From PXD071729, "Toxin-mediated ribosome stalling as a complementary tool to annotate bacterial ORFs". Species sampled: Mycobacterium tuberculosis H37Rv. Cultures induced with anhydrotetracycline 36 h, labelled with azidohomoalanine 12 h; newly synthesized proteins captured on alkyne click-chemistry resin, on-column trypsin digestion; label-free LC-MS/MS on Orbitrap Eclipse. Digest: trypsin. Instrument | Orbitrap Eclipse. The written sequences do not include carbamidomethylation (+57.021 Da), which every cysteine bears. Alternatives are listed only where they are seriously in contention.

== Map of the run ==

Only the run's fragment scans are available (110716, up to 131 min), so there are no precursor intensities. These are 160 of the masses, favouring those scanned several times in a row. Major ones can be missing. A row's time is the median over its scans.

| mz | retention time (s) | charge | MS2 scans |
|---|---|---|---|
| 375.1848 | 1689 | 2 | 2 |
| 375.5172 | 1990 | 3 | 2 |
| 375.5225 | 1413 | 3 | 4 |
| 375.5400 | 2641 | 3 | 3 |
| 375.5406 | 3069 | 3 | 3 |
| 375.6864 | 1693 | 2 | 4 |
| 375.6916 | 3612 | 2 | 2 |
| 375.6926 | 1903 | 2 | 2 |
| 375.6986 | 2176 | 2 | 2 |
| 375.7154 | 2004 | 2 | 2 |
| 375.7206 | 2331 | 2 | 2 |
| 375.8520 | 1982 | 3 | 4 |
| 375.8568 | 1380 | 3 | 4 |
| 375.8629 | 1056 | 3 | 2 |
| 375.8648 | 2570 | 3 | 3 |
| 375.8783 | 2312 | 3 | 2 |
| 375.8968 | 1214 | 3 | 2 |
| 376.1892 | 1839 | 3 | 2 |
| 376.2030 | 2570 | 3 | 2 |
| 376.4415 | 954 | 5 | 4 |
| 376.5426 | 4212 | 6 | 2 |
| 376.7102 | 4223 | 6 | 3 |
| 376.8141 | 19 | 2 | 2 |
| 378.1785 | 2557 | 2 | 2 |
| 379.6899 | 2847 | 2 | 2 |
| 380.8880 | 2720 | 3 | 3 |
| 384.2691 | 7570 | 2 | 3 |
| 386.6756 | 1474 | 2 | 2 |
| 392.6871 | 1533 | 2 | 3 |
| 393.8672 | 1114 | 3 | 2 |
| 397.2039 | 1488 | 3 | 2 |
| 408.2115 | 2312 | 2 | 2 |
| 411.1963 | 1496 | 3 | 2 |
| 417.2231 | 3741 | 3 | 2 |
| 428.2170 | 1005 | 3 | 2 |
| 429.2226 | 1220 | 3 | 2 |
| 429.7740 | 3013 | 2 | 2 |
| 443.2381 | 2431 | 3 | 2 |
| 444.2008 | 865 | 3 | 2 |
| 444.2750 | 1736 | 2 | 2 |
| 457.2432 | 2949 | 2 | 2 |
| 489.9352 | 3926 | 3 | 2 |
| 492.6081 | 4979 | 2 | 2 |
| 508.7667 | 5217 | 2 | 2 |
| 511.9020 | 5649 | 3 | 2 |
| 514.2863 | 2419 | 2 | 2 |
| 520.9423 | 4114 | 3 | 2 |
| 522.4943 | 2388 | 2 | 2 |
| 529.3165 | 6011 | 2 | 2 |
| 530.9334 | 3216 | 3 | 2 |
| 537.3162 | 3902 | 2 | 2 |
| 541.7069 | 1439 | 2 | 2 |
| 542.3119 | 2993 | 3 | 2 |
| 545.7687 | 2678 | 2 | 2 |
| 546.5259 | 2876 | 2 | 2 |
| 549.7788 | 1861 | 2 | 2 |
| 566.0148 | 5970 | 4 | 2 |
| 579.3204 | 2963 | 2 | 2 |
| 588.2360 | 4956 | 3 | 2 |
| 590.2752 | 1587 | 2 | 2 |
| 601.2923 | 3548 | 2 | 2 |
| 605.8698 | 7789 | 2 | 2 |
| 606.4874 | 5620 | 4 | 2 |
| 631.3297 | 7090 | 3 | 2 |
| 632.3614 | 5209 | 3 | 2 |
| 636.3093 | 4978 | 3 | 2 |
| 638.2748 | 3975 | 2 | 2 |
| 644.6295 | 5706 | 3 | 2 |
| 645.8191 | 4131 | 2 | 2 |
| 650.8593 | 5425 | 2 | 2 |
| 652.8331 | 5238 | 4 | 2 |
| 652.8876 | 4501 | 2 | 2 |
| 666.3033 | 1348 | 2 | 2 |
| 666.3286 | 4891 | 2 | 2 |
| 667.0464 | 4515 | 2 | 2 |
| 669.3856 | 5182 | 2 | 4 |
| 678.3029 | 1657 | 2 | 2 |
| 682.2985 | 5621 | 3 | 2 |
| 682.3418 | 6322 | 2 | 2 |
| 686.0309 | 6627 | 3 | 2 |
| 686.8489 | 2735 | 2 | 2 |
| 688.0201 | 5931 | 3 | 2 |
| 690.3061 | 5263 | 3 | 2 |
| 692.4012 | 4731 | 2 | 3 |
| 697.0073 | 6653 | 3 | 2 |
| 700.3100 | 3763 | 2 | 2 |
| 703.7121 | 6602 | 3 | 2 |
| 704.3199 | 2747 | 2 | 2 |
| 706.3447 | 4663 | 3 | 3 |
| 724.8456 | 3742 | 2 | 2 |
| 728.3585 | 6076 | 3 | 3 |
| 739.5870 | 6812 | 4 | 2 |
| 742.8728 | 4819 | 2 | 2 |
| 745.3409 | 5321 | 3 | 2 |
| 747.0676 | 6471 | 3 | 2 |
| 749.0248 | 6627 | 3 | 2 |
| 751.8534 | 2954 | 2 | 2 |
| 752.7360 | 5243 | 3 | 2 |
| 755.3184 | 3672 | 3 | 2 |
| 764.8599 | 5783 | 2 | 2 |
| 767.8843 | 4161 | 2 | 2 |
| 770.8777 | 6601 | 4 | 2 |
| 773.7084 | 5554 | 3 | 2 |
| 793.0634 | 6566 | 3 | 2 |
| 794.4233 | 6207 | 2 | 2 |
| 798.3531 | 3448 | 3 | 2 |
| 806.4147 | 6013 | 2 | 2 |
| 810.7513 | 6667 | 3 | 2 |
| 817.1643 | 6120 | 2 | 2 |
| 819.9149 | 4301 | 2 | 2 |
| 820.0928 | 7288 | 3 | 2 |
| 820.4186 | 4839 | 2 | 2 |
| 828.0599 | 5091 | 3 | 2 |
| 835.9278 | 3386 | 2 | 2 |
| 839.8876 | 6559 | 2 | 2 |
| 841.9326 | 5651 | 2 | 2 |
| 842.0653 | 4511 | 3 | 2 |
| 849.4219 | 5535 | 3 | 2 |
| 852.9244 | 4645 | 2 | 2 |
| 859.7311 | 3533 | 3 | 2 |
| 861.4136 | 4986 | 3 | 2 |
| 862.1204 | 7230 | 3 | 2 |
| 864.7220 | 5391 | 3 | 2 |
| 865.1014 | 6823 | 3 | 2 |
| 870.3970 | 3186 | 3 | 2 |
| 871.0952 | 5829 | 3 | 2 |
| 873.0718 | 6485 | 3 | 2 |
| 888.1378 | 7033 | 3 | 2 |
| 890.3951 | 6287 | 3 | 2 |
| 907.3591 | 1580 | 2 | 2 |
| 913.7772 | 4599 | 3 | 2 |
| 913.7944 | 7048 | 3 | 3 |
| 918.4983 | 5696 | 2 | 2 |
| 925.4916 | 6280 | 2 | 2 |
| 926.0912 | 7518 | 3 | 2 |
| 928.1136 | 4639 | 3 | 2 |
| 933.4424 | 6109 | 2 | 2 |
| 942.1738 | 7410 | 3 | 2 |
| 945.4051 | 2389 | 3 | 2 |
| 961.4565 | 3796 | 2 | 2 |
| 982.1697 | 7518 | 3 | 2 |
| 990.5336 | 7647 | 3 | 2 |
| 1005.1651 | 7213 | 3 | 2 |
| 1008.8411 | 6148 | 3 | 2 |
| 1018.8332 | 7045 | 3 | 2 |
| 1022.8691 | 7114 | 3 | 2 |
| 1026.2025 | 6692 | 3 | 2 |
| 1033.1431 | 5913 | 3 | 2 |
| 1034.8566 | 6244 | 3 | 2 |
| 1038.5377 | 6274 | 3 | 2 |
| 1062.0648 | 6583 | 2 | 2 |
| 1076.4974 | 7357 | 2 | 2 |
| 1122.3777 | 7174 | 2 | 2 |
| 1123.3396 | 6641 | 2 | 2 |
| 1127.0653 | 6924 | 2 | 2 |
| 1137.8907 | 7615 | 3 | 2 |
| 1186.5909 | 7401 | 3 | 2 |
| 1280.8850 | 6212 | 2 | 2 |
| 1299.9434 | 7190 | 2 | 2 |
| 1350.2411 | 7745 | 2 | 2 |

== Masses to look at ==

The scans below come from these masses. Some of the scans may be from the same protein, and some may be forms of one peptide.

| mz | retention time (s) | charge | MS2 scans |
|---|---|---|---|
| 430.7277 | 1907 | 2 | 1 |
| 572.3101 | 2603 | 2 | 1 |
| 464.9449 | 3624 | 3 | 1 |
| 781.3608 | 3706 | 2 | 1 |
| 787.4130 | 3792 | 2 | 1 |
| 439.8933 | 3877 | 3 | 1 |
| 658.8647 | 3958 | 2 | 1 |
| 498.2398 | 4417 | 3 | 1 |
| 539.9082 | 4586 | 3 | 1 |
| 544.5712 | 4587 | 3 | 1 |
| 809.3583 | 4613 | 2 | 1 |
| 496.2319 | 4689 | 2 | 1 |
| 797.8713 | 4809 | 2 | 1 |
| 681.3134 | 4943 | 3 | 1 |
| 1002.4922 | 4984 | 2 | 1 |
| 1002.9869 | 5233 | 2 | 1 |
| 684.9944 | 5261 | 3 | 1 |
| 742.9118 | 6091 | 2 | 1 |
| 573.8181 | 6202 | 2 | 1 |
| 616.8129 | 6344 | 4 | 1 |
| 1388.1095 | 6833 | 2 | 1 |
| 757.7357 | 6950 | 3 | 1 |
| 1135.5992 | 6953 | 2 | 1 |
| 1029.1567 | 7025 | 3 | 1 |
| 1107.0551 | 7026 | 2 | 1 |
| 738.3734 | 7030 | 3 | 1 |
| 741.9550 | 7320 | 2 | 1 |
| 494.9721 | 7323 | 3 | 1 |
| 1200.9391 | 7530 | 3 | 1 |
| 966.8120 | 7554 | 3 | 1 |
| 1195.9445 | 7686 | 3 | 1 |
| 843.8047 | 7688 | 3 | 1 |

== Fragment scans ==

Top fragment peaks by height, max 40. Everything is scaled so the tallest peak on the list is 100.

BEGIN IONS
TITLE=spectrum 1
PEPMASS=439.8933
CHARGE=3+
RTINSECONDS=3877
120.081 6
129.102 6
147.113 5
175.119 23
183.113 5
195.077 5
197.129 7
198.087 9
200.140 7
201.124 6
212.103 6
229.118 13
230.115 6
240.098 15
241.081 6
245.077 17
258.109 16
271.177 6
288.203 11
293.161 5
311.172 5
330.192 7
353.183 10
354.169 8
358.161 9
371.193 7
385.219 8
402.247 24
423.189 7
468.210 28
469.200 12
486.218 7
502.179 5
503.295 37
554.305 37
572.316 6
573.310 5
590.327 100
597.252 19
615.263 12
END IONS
Possible identities:
#1 QELDEISTNIR (firm, 99%)
Annotation: y1 = 175.119 | int(IS-H2O) = 183.113 | int(IS) = 201.124 | int(LD) = 229.118 | a2 = 230.115 | b2-H2O = 240.098 | b2-NH3 = 241.081 | int(DE) = 245.077 | b2 = 258.109 | y2-NH3 = 271.177 | y2 = 288.203 | b3-H2O = 353.183 | b3-NH3 = 354.169 | int(ELD) = 358.161 | b3 = 371.193 | y3-NH3 = 385.219 | y3 = 402.247 | b4-H2O = 468.210 | b4 = 486.218 | y4 = 503.295 | y5-H2O = 572.316 | y5 = 590.327 | b5-H2O = 597.252 | b5 = 615.263

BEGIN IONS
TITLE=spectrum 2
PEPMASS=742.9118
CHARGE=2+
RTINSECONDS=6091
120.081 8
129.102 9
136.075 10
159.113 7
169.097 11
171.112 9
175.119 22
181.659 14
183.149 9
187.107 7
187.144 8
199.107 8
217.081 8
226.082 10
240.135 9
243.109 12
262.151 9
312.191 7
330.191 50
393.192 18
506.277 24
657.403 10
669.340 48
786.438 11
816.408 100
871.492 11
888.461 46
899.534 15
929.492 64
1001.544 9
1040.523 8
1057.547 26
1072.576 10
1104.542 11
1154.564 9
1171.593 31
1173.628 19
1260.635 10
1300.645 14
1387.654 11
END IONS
Possible identities:
#1 TPITALPTELAAMR (good, 90%)
Annotation: a2 = 171.112 | y1 = 175.119 | b2 = 199.107 | b3 = 312.191 | y8 = 888.461 | y9 = 1001.544 | y10 = 1072.576 | y11 = 1173.628
Likely also present: VSENQLFYLMSR, charge 2, m/z 743.87; its peaks: b2 = 187.107 | y2 = 262.151 | y3 = 393.192 | y4 = 506.277 | y5 = 669.340 | y6 = 816.408 | y7 = 929.492 | y8 = 1057.547 | y9 = 1171.593

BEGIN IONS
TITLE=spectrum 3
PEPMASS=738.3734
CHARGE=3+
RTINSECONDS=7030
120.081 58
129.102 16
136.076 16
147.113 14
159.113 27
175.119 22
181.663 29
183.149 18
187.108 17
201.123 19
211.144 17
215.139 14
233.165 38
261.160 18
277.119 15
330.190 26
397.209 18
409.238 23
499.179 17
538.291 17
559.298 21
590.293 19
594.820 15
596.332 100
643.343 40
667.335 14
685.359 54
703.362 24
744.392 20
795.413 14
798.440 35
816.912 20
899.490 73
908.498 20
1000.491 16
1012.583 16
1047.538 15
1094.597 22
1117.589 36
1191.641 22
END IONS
Possible identities:
#1 FLDDVLGPNDDITLFEYVK (firm, 99%)
Annotation: F immonium = 120.081 | y1-H2O = 129.102 | Y immonium = 136.076 | y1 = 147.113 | int(IT) = 215.139 | a2 = 233.165 | b2 = 261.160 | int(FE) = 277.119 | y3 = 409.238 | y4 = 538.291 | b5 = 590.293 | y5-H2O = 667.335 | y5 = 685.359 | b6 = 703.362 | y6 = 798.440 | y7 = 899.490 | y8 = 1012.583

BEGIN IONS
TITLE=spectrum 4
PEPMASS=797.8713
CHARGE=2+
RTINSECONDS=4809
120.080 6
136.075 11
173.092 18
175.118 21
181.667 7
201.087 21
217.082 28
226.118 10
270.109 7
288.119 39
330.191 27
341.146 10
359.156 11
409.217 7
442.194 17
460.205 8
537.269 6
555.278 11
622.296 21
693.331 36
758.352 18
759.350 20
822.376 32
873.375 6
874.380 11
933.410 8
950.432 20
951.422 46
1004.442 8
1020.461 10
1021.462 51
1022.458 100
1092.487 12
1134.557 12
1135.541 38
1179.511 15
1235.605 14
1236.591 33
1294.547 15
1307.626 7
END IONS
Possible identities:
#1 TDAATLAQ(+0.98)EAGNFER (firm, 98%)
Annotation: F immonium = 120.080 | int(AT) = 173.092 | y1 = 175.118 | int(AQ(+0.98)) = 201.087 | b2 = 217.082 | b3-H2O = 270.109 | b3 = 288.119 | b4-H2O = 341.146 | b4 = 359.156 | b5-H2O = 442.194 | b5 = 460.205 | b6-H2O = 555.278 | y5 = 622.296 | y6 = 693.331 | y7 = 822.376 | y8-H2O = 933.410 | y8 = 951.422 | y9-H2O = 1004.442 | y9 = 1022.458 | y10 = 1135.541 | y11 = 1236.591 | y12 = 1307.626

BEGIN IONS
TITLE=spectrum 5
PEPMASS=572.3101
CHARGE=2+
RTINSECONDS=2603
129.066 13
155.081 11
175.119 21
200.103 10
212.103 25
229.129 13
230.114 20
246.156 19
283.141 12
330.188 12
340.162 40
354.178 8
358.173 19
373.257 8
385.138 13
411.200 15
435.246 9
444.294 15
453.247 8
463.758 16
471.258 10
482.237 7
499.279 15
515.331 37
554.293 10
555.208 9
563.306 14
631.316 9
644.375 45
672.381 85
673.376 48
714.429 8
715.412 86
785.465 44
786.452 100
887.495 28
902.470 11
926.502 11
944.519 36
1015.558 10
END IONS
Possible identities:
#1 GAAGTAAQ(+0.98)AAVVR (firm, 99%)
Annotation: b2 = 129.066 | y1 = 175.119 | b3 = 200.103 | int(AGT-H2O) = 212.103 | int(AGT) = 230.114 | b5-H2O = 340.162 | b5 = 358.173 | y3 = 373.257 | b6-H2O = 411.200 | y9-H2O(2+) = 435.246 | y4 = 444.294 | y10-H2O(2+) = 463.758 | b7-H2O = 482.237 | y11-H2O(2+) = 499.279 | y5 = 515.331 | prec-H2O(2+) = 563.306 | y6 = 644.375 | y7 = 715.412 | y8 = 786.452 | y9 = 887.495 | y10-H2O = 926.502 | y10 = 944.519 | y11 = 1015.558

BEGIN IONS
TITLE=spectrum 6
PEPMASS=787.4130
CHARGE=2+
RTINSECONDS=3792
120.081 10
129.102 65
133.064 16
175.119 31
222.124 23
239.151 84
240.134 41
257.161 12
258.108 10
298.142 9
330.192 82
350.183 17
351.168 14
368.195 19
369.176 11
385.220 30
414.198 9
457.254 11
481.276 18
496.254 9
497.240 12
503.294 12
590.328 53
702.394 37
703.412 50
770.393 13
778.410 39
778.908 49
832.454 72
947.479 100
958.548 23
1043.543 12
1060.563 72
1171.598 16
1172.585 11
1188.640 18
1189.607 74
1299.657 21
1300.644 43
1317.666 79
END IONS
Relative to scan 1, the neutral mass is about 256.15 Da heavier. Shared peaks include that scan's y1, y4 and y5.
Possible identities:
#1 QKQELDEISTNIR (firm, 99%)
Annotation: y1 = 175.119 | b2-H2O = 239.151 | b2-NH3 = 240.134 | b2 = 257.161 | int(QE) = 258.108 | b3-NH3 = 368.195 | b3 = 385.220 | b4-H2O = 496.254 | b4-NH3 = 497.240 | y4 = 503.294 | y5 = 590.328 | y6 = 703.412 | prec-H2O(2+) = 778.410 | prec-H2O(2+) isotope = 778.908 | y7 = 832.454 | y8 = 947.479 | y9-NH3 = 1043.543 | y9 = 1060.563 | y10-H2O = 1171.598 | b10 = 1172.585 | y10 = 1189.607 | y11-H2O = 1299.657 | y11-NH3 = 1300.644 | y11 = 1317.666

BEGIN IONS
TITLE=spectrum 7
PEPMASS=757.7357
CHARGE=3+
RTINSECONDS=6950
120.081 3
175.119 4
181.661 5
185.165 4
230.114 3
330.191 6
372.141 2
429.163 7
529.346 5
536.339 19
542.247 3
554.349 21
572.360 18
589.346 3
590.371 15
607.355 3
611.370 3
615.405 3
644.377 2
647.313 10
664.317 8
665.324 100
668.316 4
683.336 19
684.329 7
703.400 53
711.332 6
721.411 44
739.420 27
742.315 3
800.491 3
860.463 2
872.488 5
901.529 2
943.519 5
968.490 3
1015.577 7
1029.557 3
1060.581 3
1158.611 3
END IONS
Possible identities:
#1 ETGEALVGIELGSAADLDGLLAR via the M+1 peak (fair, 80%)
Annotation: y1 = 175.119 | y5 = 529.346 | y6 = 644.377 | y8 = 872.488 | y9 = 943.519 | y12 = 1158.611

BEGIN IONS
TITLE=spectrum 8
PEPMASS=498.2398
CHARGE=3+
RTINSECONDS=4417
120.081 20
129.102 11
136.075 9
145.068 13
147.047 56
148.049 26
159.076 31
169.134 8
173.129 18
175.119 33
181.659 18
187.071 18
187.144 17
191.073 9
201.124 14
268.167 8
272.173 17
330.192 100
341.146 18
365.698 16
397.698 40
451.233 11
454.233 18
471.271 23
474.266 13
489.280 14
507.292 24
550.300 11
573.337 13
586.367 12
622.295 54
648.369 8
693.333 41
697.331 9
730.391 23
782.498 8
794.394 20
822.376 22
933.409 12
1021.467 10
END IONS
Relative to scan 4, the neutral mass is about 102.03 Da lighter. Shared peaks include that scan's y1, y5, y6 and y7.
Possible identities:
#1 DAATLAQEAGNFER (firm, 99%)
Annotation: F immonium = 120.081 | a2 = 159.076 | y1 = 175.119 | b2 = 187.071 | b4-H2O = 341.146 | y3 = 451.233 | b5-H2O = 454.233 | y5 = 622.295 | y6 = 693.333 | y7 = 822.376 | y8-NH3 = 933.409 | y9 = 1021.467

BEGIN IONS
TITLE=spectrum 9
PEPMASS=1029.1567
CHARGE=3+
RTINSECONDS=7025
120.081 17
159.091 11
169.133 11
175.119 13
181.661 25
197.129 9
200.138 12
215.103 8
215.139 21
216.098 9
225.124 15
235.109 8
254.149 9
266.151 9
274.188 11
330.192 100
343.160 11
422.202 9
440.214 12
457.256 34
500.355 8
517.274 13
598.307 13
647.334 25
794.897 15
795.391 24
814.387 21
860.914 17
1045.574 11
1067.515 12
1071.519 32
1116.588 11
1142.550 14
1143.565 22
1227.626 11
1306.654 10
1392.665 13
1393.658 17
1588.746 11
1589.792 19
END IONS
Possible identities:
#1 ELGASFAEFGGWLMPVSYAGTVSEHNATR via the M+1 peak (good, 90%)
Annotation: F immonium = 120.081 | W immonium = 159.091 | y1 = 175.119 | a2 = 215.139 | int(GAS) = 216.098 | b2-H2O = 225.124 | b5-H2O = 440.214 | y5 = 598.307 | y15(2+) = 794.897 | y15(2+) isotope = 795.391 | y7 = 814.387 | y10 = 1071.519 | y11 = 1142.550 | y13 = 1392.665 | y13 isotope = 1393.658 | y15 = 1588.746

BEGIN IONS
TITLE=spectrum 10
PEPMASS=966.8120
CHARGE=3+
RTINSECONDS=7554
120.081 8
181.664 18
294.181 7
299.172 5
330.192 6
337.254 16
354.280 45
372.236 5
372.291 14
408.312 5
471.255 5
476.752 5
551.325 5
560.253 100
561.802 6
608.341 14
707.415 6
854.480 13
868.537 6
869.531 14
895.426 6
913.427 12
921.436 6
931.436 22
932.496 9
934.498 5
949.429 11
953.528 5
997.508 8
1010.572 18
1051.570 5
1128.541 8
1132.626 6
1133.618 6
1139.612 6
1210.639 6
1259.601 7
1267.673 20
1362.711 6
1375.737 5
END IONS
Possible identities:
#1 TAGGIATPADAAMMMQLGAEGVFVGSGIFK (good, 90%)
Annotation: F immonium = 120.081 | y2 = 294.181 | int(QLG) = 299.172 | b6 = 471.255 | y5 = 551.325 | y11-NH3(2+) = 561.802 | y6 = 608.341 | y7 = 707.415 | y8 = 854.480 | y9 = 953.528 | b12 = 997.508 | y10 = 1010.572 | b13 = 1128.541 | y11 = 1139.612 | y12 = 1210.639 | b14 = 1259.601 | y13 = 1267.673

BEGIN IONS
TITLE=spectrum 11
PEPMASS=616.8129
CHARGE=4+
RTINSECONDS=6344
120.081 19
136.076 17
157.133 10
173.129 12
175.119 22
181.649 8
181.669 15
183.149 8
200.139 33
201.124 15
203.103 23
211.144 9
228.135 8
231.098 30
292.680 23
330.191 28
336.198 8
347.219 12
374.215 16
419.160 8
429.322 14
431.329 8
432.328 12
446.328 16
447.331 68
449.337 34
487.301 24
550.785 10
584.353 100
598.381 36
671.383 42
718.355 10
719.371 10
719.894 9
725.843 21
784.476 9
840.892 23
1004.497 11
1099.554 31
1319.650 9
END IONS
Possible identities:
#1 TEMGYPLHGHELSLDISPLQAR (good, 90%)
Annotation: Y immonium = 136.076 | int(LS-CO) = 173.129 | y1 = 175.119 | int(PL-CO) = 183.149 | int(LS) = 201.124 | a2 = 203.103 | int(PL) = 211.144 | b2 = 231.098 | y5(2+) = 292.680 | y6(2+) = 336.198 | y3 = 374.215 | b4 = 419.160 | y4 = 487.301 | y5 = 584.353 | y6 = 671.383 | y7 = 784.476 | b15(2+) = 840.892

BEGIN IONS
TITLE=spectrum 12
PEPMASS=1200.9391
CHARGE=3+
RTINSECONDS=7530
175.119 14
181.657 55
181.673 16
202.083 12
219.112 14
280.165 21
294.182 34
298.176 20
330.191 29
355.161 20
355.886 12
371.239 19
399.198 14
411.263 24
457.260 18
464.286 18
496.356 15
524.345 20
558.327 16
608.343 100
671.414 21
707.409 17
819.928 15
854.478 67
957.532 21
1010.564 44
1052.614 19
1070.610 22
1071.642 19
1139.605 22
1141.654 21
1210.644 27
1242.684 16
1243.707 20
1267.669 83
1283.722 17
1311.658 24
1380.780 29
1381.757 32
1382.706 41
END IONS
Possible identities:
#1 LPVTLFTAGGIATPADAAMM(+15.99)M(+15.99)QLGAEGVFVGSGIFK (speculative, 35%)
#2 LPVTLFTAGGIATPADAAM(+15.99)MM(+15.99)QLGAEGVFVGSGIFK (speculative, 35%)
#3 LPVTLFTAGGIATPADAAM(+15.99)M(+15.99)MQLGAEGVFVGSGIFK (speculative, 20%)
Positional isomers that this scan does not fully resolve.
Annotation for the first candidate: int(GSG) = 202.083 | int(PVT-H2O) = 280.165 | y2 = 294.182 | int(PVT) = 298.176 | int(PADA) = 355.161 | b4 = 411.263 | y4 = 464.286 | b5 = 524.345 | int(PVTLF) = 558.327 | y6 = 608.343 | b6 = 671.414 | y7 = 707.409 | y16-NH3(2+) = 819.928 | y8 = 854.478 | b10 = 957.532 | y10 = 1010.564 | b11-H2O = 1052.614 | b11 = 1070.610 | y11 = 1139.605 | b12 = 1141.654 | y12 = 1210.644 | y13 = 1267.669

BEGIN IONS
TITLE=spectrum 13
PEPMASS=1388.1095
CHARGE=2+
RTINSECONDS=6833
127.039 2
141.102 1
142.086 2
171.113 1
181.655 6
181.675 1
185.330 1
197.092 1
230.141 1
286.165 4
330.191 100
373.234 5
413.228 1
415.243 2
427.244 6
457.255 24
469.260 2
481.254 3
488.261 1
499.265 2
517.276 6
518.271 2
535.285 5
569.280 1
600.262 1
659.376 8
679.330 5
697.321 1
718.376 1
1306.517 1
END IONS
Possible identities: no confident match

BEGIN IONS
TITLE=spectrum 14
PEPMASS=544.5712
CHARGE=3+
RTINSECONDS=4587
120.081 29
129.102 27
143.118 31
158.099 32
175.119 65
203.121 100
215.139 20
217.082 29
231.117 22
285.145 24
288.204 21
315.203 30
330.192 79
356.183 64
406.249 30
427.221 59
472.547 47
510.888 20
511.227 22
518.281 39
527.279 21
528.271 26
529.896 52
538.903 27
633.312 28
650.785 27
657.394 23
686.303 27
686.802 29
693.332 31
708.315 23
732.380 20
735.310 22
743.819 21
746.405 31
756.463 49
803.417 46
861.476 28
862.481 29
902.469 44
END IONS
Possible identities: unassigned

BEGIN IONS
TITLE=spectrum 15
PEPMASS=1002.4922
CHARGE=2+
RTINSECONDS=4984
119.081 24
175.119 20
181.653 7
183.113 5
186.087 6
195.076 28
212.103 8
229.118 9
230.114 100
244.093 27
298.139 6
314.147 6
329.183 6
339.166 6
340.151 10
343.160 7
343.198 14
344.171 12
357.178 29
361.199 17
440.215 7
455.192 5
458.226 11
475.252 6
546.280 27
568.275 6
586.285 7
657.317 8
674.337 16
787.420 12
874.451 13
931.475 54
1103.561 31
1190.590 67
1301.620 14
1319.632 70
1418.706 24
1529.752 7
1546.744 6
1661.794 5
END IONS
Possible identities:
#1 TQIDQVESTAGSLQGQWR (firm, 99%)
Annotation: y1 = 175.119 | int(QG) = 186.087 | b2-H2O = 212.103 | int(ID) = 229.118 | b2 = 230.114 | int(DQ) = 244.093 | int(QGQ) = 314.147 | int(SLQ) = 329.183 | int(DQV) = 343.160 | b3 = 343.198 | y2-NH3 = 344.171 | int(QID) = 357.178 | y2 = 361.199 | b4-H2O = 440.215 | b4 = 458.226 | y4 = 546.280 | b5-H2O = 568.275 | b5 = 586.285 | y5-NH3 = 657.317 | y5 = 674.337 | y6 = 787.420 | y7 = 874.451 | y8 = 931.475 | y10 = 1103.561 | y11 = 1190.590 | y12-H2O = 1301.620 | y12 = 1319.632 | y13 = 1418.706 | y15 = 1661.794

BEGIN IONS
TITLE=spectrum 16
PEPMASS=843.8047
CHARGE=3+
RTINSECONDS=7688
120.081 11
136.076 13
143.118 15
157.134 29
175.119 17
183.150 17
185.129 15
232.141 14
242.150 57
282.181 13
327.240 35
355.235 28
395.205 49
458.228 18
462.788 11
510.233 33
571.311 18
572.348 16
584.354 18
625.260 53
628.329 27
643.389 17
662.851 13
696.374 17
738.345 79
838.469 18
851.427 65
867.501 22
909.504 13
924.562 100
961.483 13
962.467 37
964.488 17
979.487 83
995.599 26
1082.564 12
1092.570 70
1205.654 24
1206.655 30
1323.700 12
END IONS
Possible identities:
#1 IDTQLPNWWGPILAPALAGVGALR (good, 90%)
Annotation: y1 = 175.119 | b4 = 458.228 | y10(2+) = 462.788 | b5 = 571.311 | y6 = 572.348 | y7 = 643.389 | y10 = 924.562 | y11 = 995.599
Likely also present: ALGISADPIAATNQLIQLLDDYGR, charge 3, m/z 843.45; its peaks: b2 = 185.129 | y2 = 232.141 | b3 = 242.150 | b4 = 355.235 | y3 = 395.205 | y4 = 510.233 | y5 = 625.260 | b7 = 628.329 | y6 = 738.345 | b9 = 838.469 | y7 = 851.427 | b10 = 909.504 | y8 = 979.487 | y9 = 1092.570 | y10 = 1205.654

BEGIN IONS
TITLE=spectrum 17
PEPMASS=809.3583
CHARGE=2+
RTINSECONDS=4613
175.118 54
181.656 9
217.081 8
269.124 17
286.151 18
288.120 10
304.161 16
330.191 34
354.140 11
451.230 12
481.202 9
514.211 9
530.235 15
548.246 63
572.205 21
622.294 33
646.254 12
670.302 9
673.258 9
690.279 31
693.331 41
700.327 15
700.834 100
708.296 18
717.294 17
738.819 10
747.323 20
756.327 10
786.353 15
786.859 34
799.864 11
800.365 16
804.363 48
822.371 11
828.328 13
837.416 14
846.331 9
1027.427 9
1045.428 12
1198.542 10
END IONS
Compared with scan 4, the neutral mass is about 22.97 Da heavier. The peaks in common include scan 4's b2, b3, y1, y5 and y6. Moved by the same mass: scan 4's y9 to 1045.428.
Possible identities:
#1 TDAATLAQEAGNFER plus an aluminium ion in place of three protons (+23.958 Da), site not determined (good, 90%)
Annotation: y1 = 175.118 | b2 = 217.081 | y2-H2O = 286.151 | b3 = 288.120 | y2 = 304.161 | y3 = 451.230 | y9-H2O(2+) = 514.211 | y4-NH3 = 548.246 | y5 = 622.294 | y6 = 693.331 | y7-H2O = 828.328 | y7 = 846.331 | y9 = 1045.428

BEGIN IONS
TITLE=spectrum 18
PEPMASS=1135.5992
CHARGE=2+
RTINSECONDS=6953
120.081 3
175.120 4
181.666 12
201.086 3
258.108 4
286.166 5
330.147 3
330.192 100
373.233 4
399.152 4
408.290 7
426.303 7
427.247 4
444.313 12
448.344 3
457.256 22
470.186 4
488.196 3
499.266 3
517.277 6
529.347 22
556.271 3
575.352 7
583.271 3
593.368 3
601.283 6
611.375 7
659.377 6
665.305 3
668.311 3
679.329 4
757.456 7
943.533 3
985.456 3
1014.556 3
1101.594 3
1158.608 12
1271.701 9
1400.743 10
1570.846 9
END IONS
Possible identities:
#1 ETGEALVGIELGSAADLDGLLAR (firm, 99%)
Annotation: y1 = 175.120 | int(GEA) = 258.108 | b4-H2O = 399.152 | b5-H2O = 470.186 | b5 = 488.196 | y5 = 529.347 | b6-H2O = 583.271 | b6 = 601.283 | y7 = 757.456 | y9 = 943.533 | y10 = 1014.556 | y11 = 1101.594 | y12 = 1158.608 | y13 = 1271.701 | y14 = 1400.743 | y16 = 1570.846

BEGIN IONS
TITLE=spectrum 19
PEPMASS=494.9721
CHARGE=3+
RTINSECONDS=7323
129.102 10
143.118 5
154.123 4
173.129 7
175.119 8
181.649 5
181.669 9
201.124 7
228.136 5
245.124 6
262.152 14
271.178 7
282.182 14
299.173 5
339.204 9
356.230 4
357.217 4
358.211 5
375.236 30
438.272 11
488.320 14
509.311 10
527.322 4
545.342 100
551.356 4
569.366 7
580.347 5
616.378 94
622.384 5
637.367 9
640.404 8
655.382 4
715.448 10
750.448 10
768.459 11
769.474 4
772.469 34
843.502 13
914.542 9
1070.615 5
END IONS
Possible identities:
#1 LSVIGVAAGVAGLLSR (firm, 99%)
Annotation: a2 = 173.129 | y1 = 175.119 | b2 = 201.124 | int(GVA) = 228.136 | y2-NH3 = 245.124 | y2 = 262.152 | b3-H2O = 282.182 | int(GVAA) = 299.173 | y3-NH3 = 358.211 | y3 = 375.236 | y4 = 488.320 | y5 = 545.342 | b6-H2O = 551.356 | b6 = 569.366 | y6 = 616.378 | b7 = 640.404 | y7 = 715.448 | b9-H2O = 750.448 | b9 = 768.459 | y8 = 772.469 | y9 = 843.502 | y10 = 914.542

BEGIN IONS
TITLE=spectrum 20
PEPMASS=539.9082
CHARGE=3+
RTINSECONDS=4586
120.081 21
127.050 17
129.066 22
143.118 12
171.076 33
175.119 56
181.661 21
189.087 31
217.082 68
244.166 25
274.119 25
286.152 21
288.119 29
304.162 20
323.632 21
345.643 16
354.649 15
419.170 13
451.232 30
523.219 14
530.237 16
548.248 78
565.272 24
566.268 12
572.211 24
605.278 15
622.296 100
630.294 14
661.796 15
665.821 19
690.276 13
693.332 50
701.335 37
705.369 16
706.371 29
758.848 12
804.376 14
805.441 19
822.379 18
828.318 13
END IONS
Same neutral mass as scan 17, at another charge and at about the same time. Shared peaks include that scan's b2, b3, y1, y2, y3, y5 and y6.
Possible identities:
#1 TDAATLAQEAGNFER, carrying an aluminium ion in place of three protons (+23.958 Da) at an undetermined site (good, 90%)
Annotation: F immonium = 120.081 | int(AG) = 129.066 | y1 = 175.119 | a2 = 189.087 | b2 = 217.082 | y2-H2O = 286.152 | b3 = 288.119 | y2 = 304.162 | y3 = 451.232 | y9(2+) = 523.219 | y4-NH3 = 548.248 | y4 = 565.272 | y5 = 622.296 | y6 = 693.332 | y7-H2O = 828.318

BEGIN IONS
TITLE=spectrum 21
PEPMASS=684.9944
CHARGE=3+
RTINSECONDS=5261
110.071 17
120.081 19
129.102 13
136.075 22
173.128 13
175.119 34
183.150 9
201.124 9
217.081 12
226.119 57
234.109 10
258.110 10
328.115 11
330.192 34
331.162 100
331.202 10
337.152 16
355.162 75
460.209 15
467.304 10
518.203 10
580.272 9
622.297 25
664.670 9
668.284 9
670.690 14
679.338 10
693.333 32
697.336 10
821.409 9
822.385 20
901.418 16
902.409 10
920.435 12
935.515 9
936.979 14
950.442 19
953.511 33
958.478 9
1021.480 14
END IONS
Relative to scan 8, the neutral mass is about 560.26 Da heavier. Recurring here: scan 8's y1, y5, y6, y7 and y9.
Possible identities:
#1 AEMKTDAATLAQEAGNFER (good, 90%)
Annotation: F immonium = 120.081 | y1 = 175.119 | y3(2+) = 226.119 | int(DAA) = 258.110 | b9(2+) = 460.209 | y5 = 622.297 | y6 = 693.333 | y7 = 822.385 | b9-H2O = 901.418 | b9-NH3 = 902.409 | y8 = 950.442 | y9 = 1021.480

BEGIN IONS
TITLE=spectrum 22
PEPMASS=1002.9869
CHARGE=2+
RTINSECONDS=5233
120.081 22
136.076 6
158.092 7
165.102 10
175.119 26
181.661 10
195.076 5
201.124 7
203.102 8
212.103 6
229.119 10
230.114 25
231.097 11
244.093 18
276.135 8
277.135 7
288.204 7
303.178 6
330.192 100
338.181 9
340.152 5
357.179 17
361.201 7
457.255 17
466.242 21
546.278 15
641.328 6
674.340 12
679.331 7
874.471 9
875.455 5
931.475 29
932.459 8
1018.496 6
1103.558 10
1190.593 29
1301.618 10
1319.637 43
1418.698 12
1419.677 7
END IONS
Relative to scan 15, this peptide measures about 0.99 Da heavier. The peaks in common include scan 15's y2, y4, y5, y8, y10, y11, y12 and y13.
Possible identities:
#1 TQIDQ(+0.98)VESTAGSLQGQWR (fair, 75%)
#2 TQIDQVESTAGSLQGQWR via the M+1 peak (speculative, 10%)
#3 TQ(+0.98)IDQVESTAGSLQGQWR (speculative, 5%)
Annotation for the first candidate: y1-NH3 = 158.092 | y1 = 175.119 | b2-H2O = 212.103 | b2 = 230.114 | int(QID) = 357.179 | y2 = 361.201 | y4 = 546.278 | y5 = 674.340 | y8 = 931.475 | y10 = 1103.558 | y11 = 1190.593 | y12-H2O = 1301.618 | y12 = 1319.637 | y13 = 1418.698

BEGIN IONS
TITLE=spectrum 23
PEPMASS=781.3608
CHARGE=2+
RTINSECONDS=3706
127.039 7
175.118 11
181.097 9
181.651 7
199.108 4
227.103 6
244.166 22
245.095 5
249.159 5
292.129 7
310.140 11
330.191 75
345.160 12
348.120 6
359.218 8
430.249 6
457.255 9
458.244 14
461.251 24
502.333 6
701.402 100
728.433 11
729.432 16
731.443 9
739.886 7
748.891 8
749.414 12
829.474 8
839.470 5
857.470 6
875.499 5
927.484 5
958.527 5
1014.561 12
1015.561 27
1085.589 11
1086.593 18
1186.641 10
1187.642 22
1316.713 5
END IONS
Possible identities: unknown

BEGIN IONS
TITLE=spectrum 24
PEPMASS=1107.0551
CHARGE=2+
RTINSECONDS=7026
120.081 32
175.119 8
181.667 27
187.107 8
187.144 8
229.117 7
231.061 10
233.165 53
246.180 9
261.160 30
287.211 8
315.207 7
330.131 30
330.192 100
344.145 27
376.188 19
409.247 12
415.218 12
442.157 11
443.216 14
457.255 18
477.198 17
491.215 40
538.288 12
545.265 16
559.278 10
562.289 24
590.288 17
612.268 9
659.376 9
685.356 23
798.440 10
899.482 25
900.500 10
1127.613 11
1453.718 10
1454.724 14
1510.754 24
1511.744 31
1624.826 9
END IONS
Same neutral mass as scan 3, in a different charge state and at about the same time. The peaks in common include that scan's b2, b5, y3, y4, y5, y6 and y7.
Possible identities:
#1 FLDDVLGPNDDITLFEYVK (firm, 99%)
Annotation: F immonium = 120.081 | int(LD) = 229.117 | int(DD) = 231.061 | a2 = 233.165 | y2 = 246.180 | b2 = 261.160 | int(DDV) = 330.131 | int(LDD) = 344.145 | b3 = 376.188 | y3 = 409.247 | int(PNDD) = 442.157 | int(LDDV) = 443.216 | b4 = 491.215 | y4 = 538.288 | a5 = 562.289 | b5 = 590.288 | y5 = 685.356 | y6 = 798.440 | y7 = 899.482 | y9 = 1127.613 | y12 = 1453.718 | y12 isotope = 1454.724 | y13 = 1510.754 | b14-NH3 = 1511.744

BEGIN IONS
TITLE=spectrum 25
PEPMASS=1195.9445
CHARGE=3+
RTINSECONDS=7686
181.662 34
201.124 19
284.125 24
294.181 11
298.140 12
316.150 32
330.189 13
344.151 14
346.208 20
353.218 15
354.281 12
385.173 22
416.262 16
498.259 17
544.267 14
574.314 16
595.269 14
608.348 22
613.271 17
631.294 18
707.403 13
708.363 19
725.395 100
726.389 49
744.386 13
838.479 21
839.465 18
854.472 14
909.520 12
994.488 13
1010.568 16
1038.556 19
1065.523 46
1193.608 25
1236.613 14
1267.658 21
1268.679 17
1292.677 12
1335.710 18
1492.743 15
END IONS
Possible identities:
#1 LPVTLFTAGGIATPADAAMMM(+15.99)QLGAEGVFVGSGIFK via the M+1 peak (speculative, 25%)
#2 LPVTLFTAGGIATPADAAMM(+15.99)MQLGAEGVFVGSGIFK via the M+1 peak (speculative, 20%)
#3 LPVTLFTAGGIATPADAAM(+15.99)MMQLGAEGVFVGSGIFK via the M+1 peak (speculative, 15%)
Positional isomers that this scan does not fully resolve.
Annotation for the first candidate: y2 = 294.181 | y6 = 608.348 | y7 = 707.403 | y8 = 854.472 | y10 = 1010.568 | y12-NH3 = 1193.608 | y13 = 1267.658

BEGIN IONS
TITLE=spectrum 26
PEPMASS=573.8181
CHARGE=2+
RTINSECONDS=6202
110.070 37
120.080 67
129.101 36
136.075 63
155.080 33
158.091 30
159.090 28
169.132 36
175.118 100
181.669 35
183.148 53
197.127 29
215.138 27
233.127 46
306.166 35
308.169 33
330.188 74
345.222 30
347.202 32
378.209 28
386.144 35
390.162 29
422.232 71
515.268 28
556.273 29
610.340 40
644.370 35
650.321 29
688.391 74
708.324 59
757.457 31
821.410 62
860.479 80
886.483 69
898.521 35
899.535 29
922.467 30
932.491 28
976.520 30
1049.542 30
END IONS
Possible identities:
#1 PYELVAEVAR (good, 90%)
Annotation: Y immonium = 136.075 | y1-NH3 = 158.091 | y1 = 175.118 | a2 = 233.127 | y3 = 345.222 | b3 = 390.162 | y6 = 644.370 | y7 = 757.457 | y8 = 886.483 | y9 = 1049.542

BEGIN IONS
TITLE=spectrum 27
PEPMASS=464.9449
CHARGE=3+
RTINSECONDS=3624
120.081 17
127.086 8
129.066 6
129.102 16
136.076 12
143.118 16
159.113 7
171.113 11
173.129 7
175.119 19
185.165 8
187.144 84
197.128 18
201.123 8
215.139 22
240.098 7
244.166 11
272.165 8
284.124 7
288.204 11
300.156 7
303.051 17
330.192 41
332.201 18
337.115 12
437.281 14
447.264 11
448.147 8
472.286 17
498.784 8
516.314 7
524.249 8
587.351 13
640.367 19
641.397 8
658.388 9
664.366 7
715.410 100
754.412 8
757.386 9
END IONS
Possible identities: unknown

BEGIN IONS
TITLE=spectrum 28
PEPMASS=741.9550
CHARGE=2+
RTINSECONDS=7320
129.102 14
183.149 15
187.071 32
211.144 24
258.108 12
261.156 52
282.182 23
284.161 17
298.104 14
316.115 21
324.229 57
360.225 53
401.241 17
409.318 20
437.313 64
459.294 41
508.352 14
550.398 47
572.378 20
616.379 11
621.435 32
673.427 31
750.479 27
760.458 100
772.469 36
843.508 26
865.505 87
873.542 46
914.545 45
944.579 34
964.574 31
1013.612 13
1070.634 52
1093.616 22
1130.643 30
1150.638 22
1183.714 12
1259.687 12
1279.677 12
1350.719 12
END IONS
The same neutral mass as scan 19, in a different charge state and at about the same time. The peaks in common include scan 19's y6, y8, y9 and y10.
Possible identities:
#1 LSVIGVAAGVAGLLSR (good, 90%)
Annotation: b3-H2O = 282.182 | y6 = 616.379 | y8 = 772.469 | y9 = 843.508 | y10 = 914.545 | y11 = 1013.612 | y12 = 1070.634 | y13 = 1183.714

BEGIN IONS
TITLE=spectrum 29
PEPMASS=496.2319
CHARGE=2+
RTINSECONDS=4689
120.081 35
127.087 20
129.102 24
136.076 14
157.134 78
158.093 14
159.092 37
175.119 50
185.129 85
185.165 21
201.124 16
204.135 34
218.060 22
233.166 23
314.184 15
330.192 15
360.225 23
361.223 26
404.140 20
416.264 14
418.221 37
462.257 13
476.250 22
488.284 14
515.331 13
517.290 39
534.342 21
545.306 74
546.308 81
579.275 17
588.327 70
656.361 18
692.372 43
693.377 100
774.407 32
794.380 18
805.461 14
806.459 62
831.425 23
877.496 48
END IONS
Possible identities:
#1 CGWAVGWR (firm, 99%)
Annotation: y1-NH3 = 158.093 | W immonium = 159.092 | y1 = 175.119 | b2 = 218.060 | b3 = 404.140 | y3 = 418.221 | y4 = 517.290 | y5 = 588.327 | y6 = 774.407 | y7 = 831.425
Likely also present: IALFGGAGVGK, charge 2, m/z 495.29; its peaks: b2 = 185.129 | y2 = 204.135 | y4 = 360.225 | y6 = 488.284 | y7 = 545.306 | y8 = 692.372 | y9 = 805.461

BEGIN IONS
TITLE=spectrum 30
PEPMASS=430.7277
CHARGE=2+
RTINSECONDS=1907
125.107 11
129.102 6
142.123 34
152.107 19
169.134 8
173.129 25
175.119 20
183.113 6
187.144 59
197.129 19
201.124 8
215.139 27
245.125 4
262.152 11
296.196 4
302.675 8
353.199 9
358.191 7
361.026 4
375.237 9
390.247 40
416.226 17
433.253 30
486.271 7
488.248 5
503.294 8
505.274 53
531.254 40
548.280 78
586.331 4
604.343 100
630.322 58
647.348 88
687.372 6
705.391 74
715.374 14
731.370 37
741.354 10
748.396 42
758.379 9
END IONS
Possible identities:
#1 EDLQTVR (good, 90%)
Annotation: y1 = 175.119 | y3 = 375.237 | y4-NH3 = 486.271 | y4 = 503.294

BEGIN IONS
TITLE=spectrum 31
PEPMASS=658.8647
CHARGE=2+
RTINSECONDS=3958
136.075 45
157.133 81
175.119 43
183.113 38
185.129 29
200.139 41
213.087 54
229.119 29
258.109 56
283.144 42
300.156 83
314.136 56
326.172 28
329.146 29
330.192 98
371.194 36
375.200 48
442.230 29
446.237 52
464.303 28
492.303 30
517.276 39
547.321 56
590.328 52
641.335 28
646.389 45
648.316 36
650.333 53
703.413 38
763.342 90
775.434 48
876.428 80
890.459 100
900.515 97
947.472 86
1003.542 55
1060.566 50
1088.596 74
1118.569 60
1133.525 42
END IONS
Possible identities:
#1 QKLDEISTNIR (good, 90%)
Annotation: y1 = 175.119 | y5 = 590.328 | y6 = 703.413 | y8 = 947.472 | y9 = 1060.566
Likely also present: ALDAAIDMAAGNGK, charge 2, m/z 659.33; its peaks: b2 = 185.129 | b3 = 300.156 | b4 = 371.194 | y4 = 375.200 | b5 = 442.230 | y5 = 446.237 | y6 = 517.276 | y7 = 648.316 | y8 = 763.342 | y9 = 876.428 | y12 = 1133.525

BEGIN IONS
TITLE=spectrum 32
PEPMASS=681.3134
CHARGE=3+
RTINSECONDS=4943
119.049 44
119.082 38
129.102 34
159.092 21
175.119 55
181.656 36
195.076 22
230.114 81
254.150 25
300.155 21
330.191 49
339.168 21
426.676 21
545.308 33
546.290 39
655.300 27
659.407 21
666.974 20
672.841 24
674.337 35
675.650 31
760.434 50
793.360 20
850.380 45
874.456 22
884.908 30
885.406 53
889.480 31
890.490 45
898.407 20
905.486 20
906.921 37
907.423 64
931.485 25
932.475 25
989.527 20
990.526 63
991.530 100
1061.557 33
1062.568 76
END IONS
Possible identities:
#1 TQIDQVESTAGSLQGQWR with a calcium ion in place of two protons (+37.947 Da) (unlocalised) (tentative, 40%)
Annotation: W immonium = 159.092 | y1 = 175.119 | b2 = 230.114 | y5 = 674.337 | prec-NH3(3+) = 675.650 | y15(2+) = 850.380 | y7 = 874.456 | y16-NH3(2+) = 898.407 | y16(2+) = 906.921 | y16(2+) isotope = 907.423 | y8 = 931.485

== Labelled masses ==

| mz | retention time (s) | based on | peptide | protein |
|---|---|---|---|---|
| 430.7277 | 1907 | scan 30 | EDLQTVR | ilvA |
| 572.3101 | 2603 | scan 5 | GAAGTAAQ(+0.98)AAVVR | esxB |
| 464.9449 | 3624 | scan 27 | unknown | - |
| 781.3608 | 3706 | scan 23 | unknown | - |
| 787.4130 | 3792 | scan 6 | QKQELDEISTNIR | esxB |
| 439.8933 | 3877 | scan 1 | QELDEISTNIR | esxB |
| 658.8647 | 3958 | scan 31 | QKLDEISTNIR | a variant or close relative of esxB |
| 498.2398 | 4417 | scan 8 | DAATLAQEAGNFER | esxB |
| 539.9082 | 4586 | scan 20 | TDAATLAQEAGNFER with an aluminium ion in place of three protons (+23.958 Da) (unlocalised) | esxB |
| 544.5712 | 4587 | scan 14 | unknown | - |
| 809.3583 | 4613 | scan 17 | TDAATLAQEAGNFER plus an aluminium ion in place of three protons (+23.958 Da), site not determined | esxB |
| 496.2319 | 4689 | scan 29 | CGWAVGWR | gcvT |
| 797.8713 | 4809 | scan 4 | TDAATLAQ(+0.98)EAGNFER | esxB |
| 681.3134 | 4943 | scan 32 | TQIDQVESTAGSLQGQWR with a calcium ion in place of two protons (+37.947 Da); the site is not settled (only a guess) | esxB, if the peptide is right |
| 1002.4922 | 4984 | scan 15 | TQIDQVESTAGSLQGQWR | esxB |
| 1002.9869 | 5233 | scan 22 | TQIDQ(+0.98)VESTAGSLQGQWR (modification uncertain) | esxB |
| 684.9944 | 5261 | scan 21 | AEMKTDAATLAQEAGNFER | esxB |
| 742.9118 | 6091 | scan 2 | TPITALPTELAAMR | Conserved protein (O06803) |
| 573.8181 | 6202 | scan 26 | PYELVAEVAR | pdxS |
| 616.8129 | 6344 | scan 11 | TEMGYPLHGHELSLDISPLQAR | gcvT |
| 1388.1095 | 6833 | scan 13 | unknown | - |
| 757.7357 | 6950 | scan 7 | ETGEALVGIELGSAADLDGLLAR via the M+1 peak (uncertain) | ilvA, if the peptide is right |
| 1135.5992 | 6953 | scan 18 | ETGEALVGIELGSAADLDGLLAR | ilvA |
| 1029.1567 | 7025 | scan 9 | ELGASFAEFGGWLMPVSYAGTVSEHNATR via the M+1 peak | gcvT |
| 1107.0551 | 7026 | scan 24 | FLDDVLGPNDDITLFEYVK | ilvA |
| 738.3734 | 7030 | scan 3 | FLDDVLGPNDDITLFEYVK | ilvA |
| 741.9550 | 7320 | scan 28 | LSVIGVAAGVAGLLSR | Conserved protein (O06803) |
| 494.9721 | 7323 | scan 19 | LSVIGVAAGVAGLLSR | Conserved protein (O06803) |
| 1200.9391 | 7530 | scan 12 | LPVTLFTAGGIATPADAAMM(+15.99)M(+15.99)QLGAEGVFVGSGIFK (site uncertain) | pdxS |
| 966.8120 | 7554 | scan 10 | TAGGIATPADAAMMMQLGAEGVFVGSGIFK | pdxS |
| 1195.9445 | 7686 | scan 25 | LPVTLFTAGGIATPADAAMMM(+15.99)QLGAEGVFVGSGIFK via the M+1 peak (only a guess) | pdxS, if the peptide is right |
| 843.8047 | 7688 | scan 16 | IDTQLPNWWGPILAPALAGVGALR | Conserved protein (O06803) |

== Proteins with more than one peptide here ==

- Scans 1, 4, 5, 6, 8, 15, 17, 20, 21, 22 and 31: 8 peptides of ESAT-6-like protein EsxB (esxB, P9WNK5) or of its close relatives. Scan 32 may belong here too.
- Scans 2, 16, 19 and 28: 3 peptides of Conserved protein (Rv1770, O06803). These scans cover residues 29-42, 97-112 and 200-223 of its 428 residues.
- Scans 3, 18, 24 and 30: 3 peptides of L-threonine dehydratase biosynthetic IlvA (ilvA, P9WG95). These scans cover residues 57-63, 362-380 and 385-407 of its 429 residues. Scan 7 may belong here too.
- Scans 9, 11 and 29: 3 peptides of Aminomethyltransferase (gcvT, P9WN51). These scans cover residues 18-46 and 235-264 of its 367 residues.
- Scans 10, 12 and 26: 3 peptides of Pyridoxal 5'-phosphate synthase subunit PdxS (pdxS, P9WII9). These scans cover residues 197-206 and 210-245 of its 299 residues. Scan 25 may belong here too.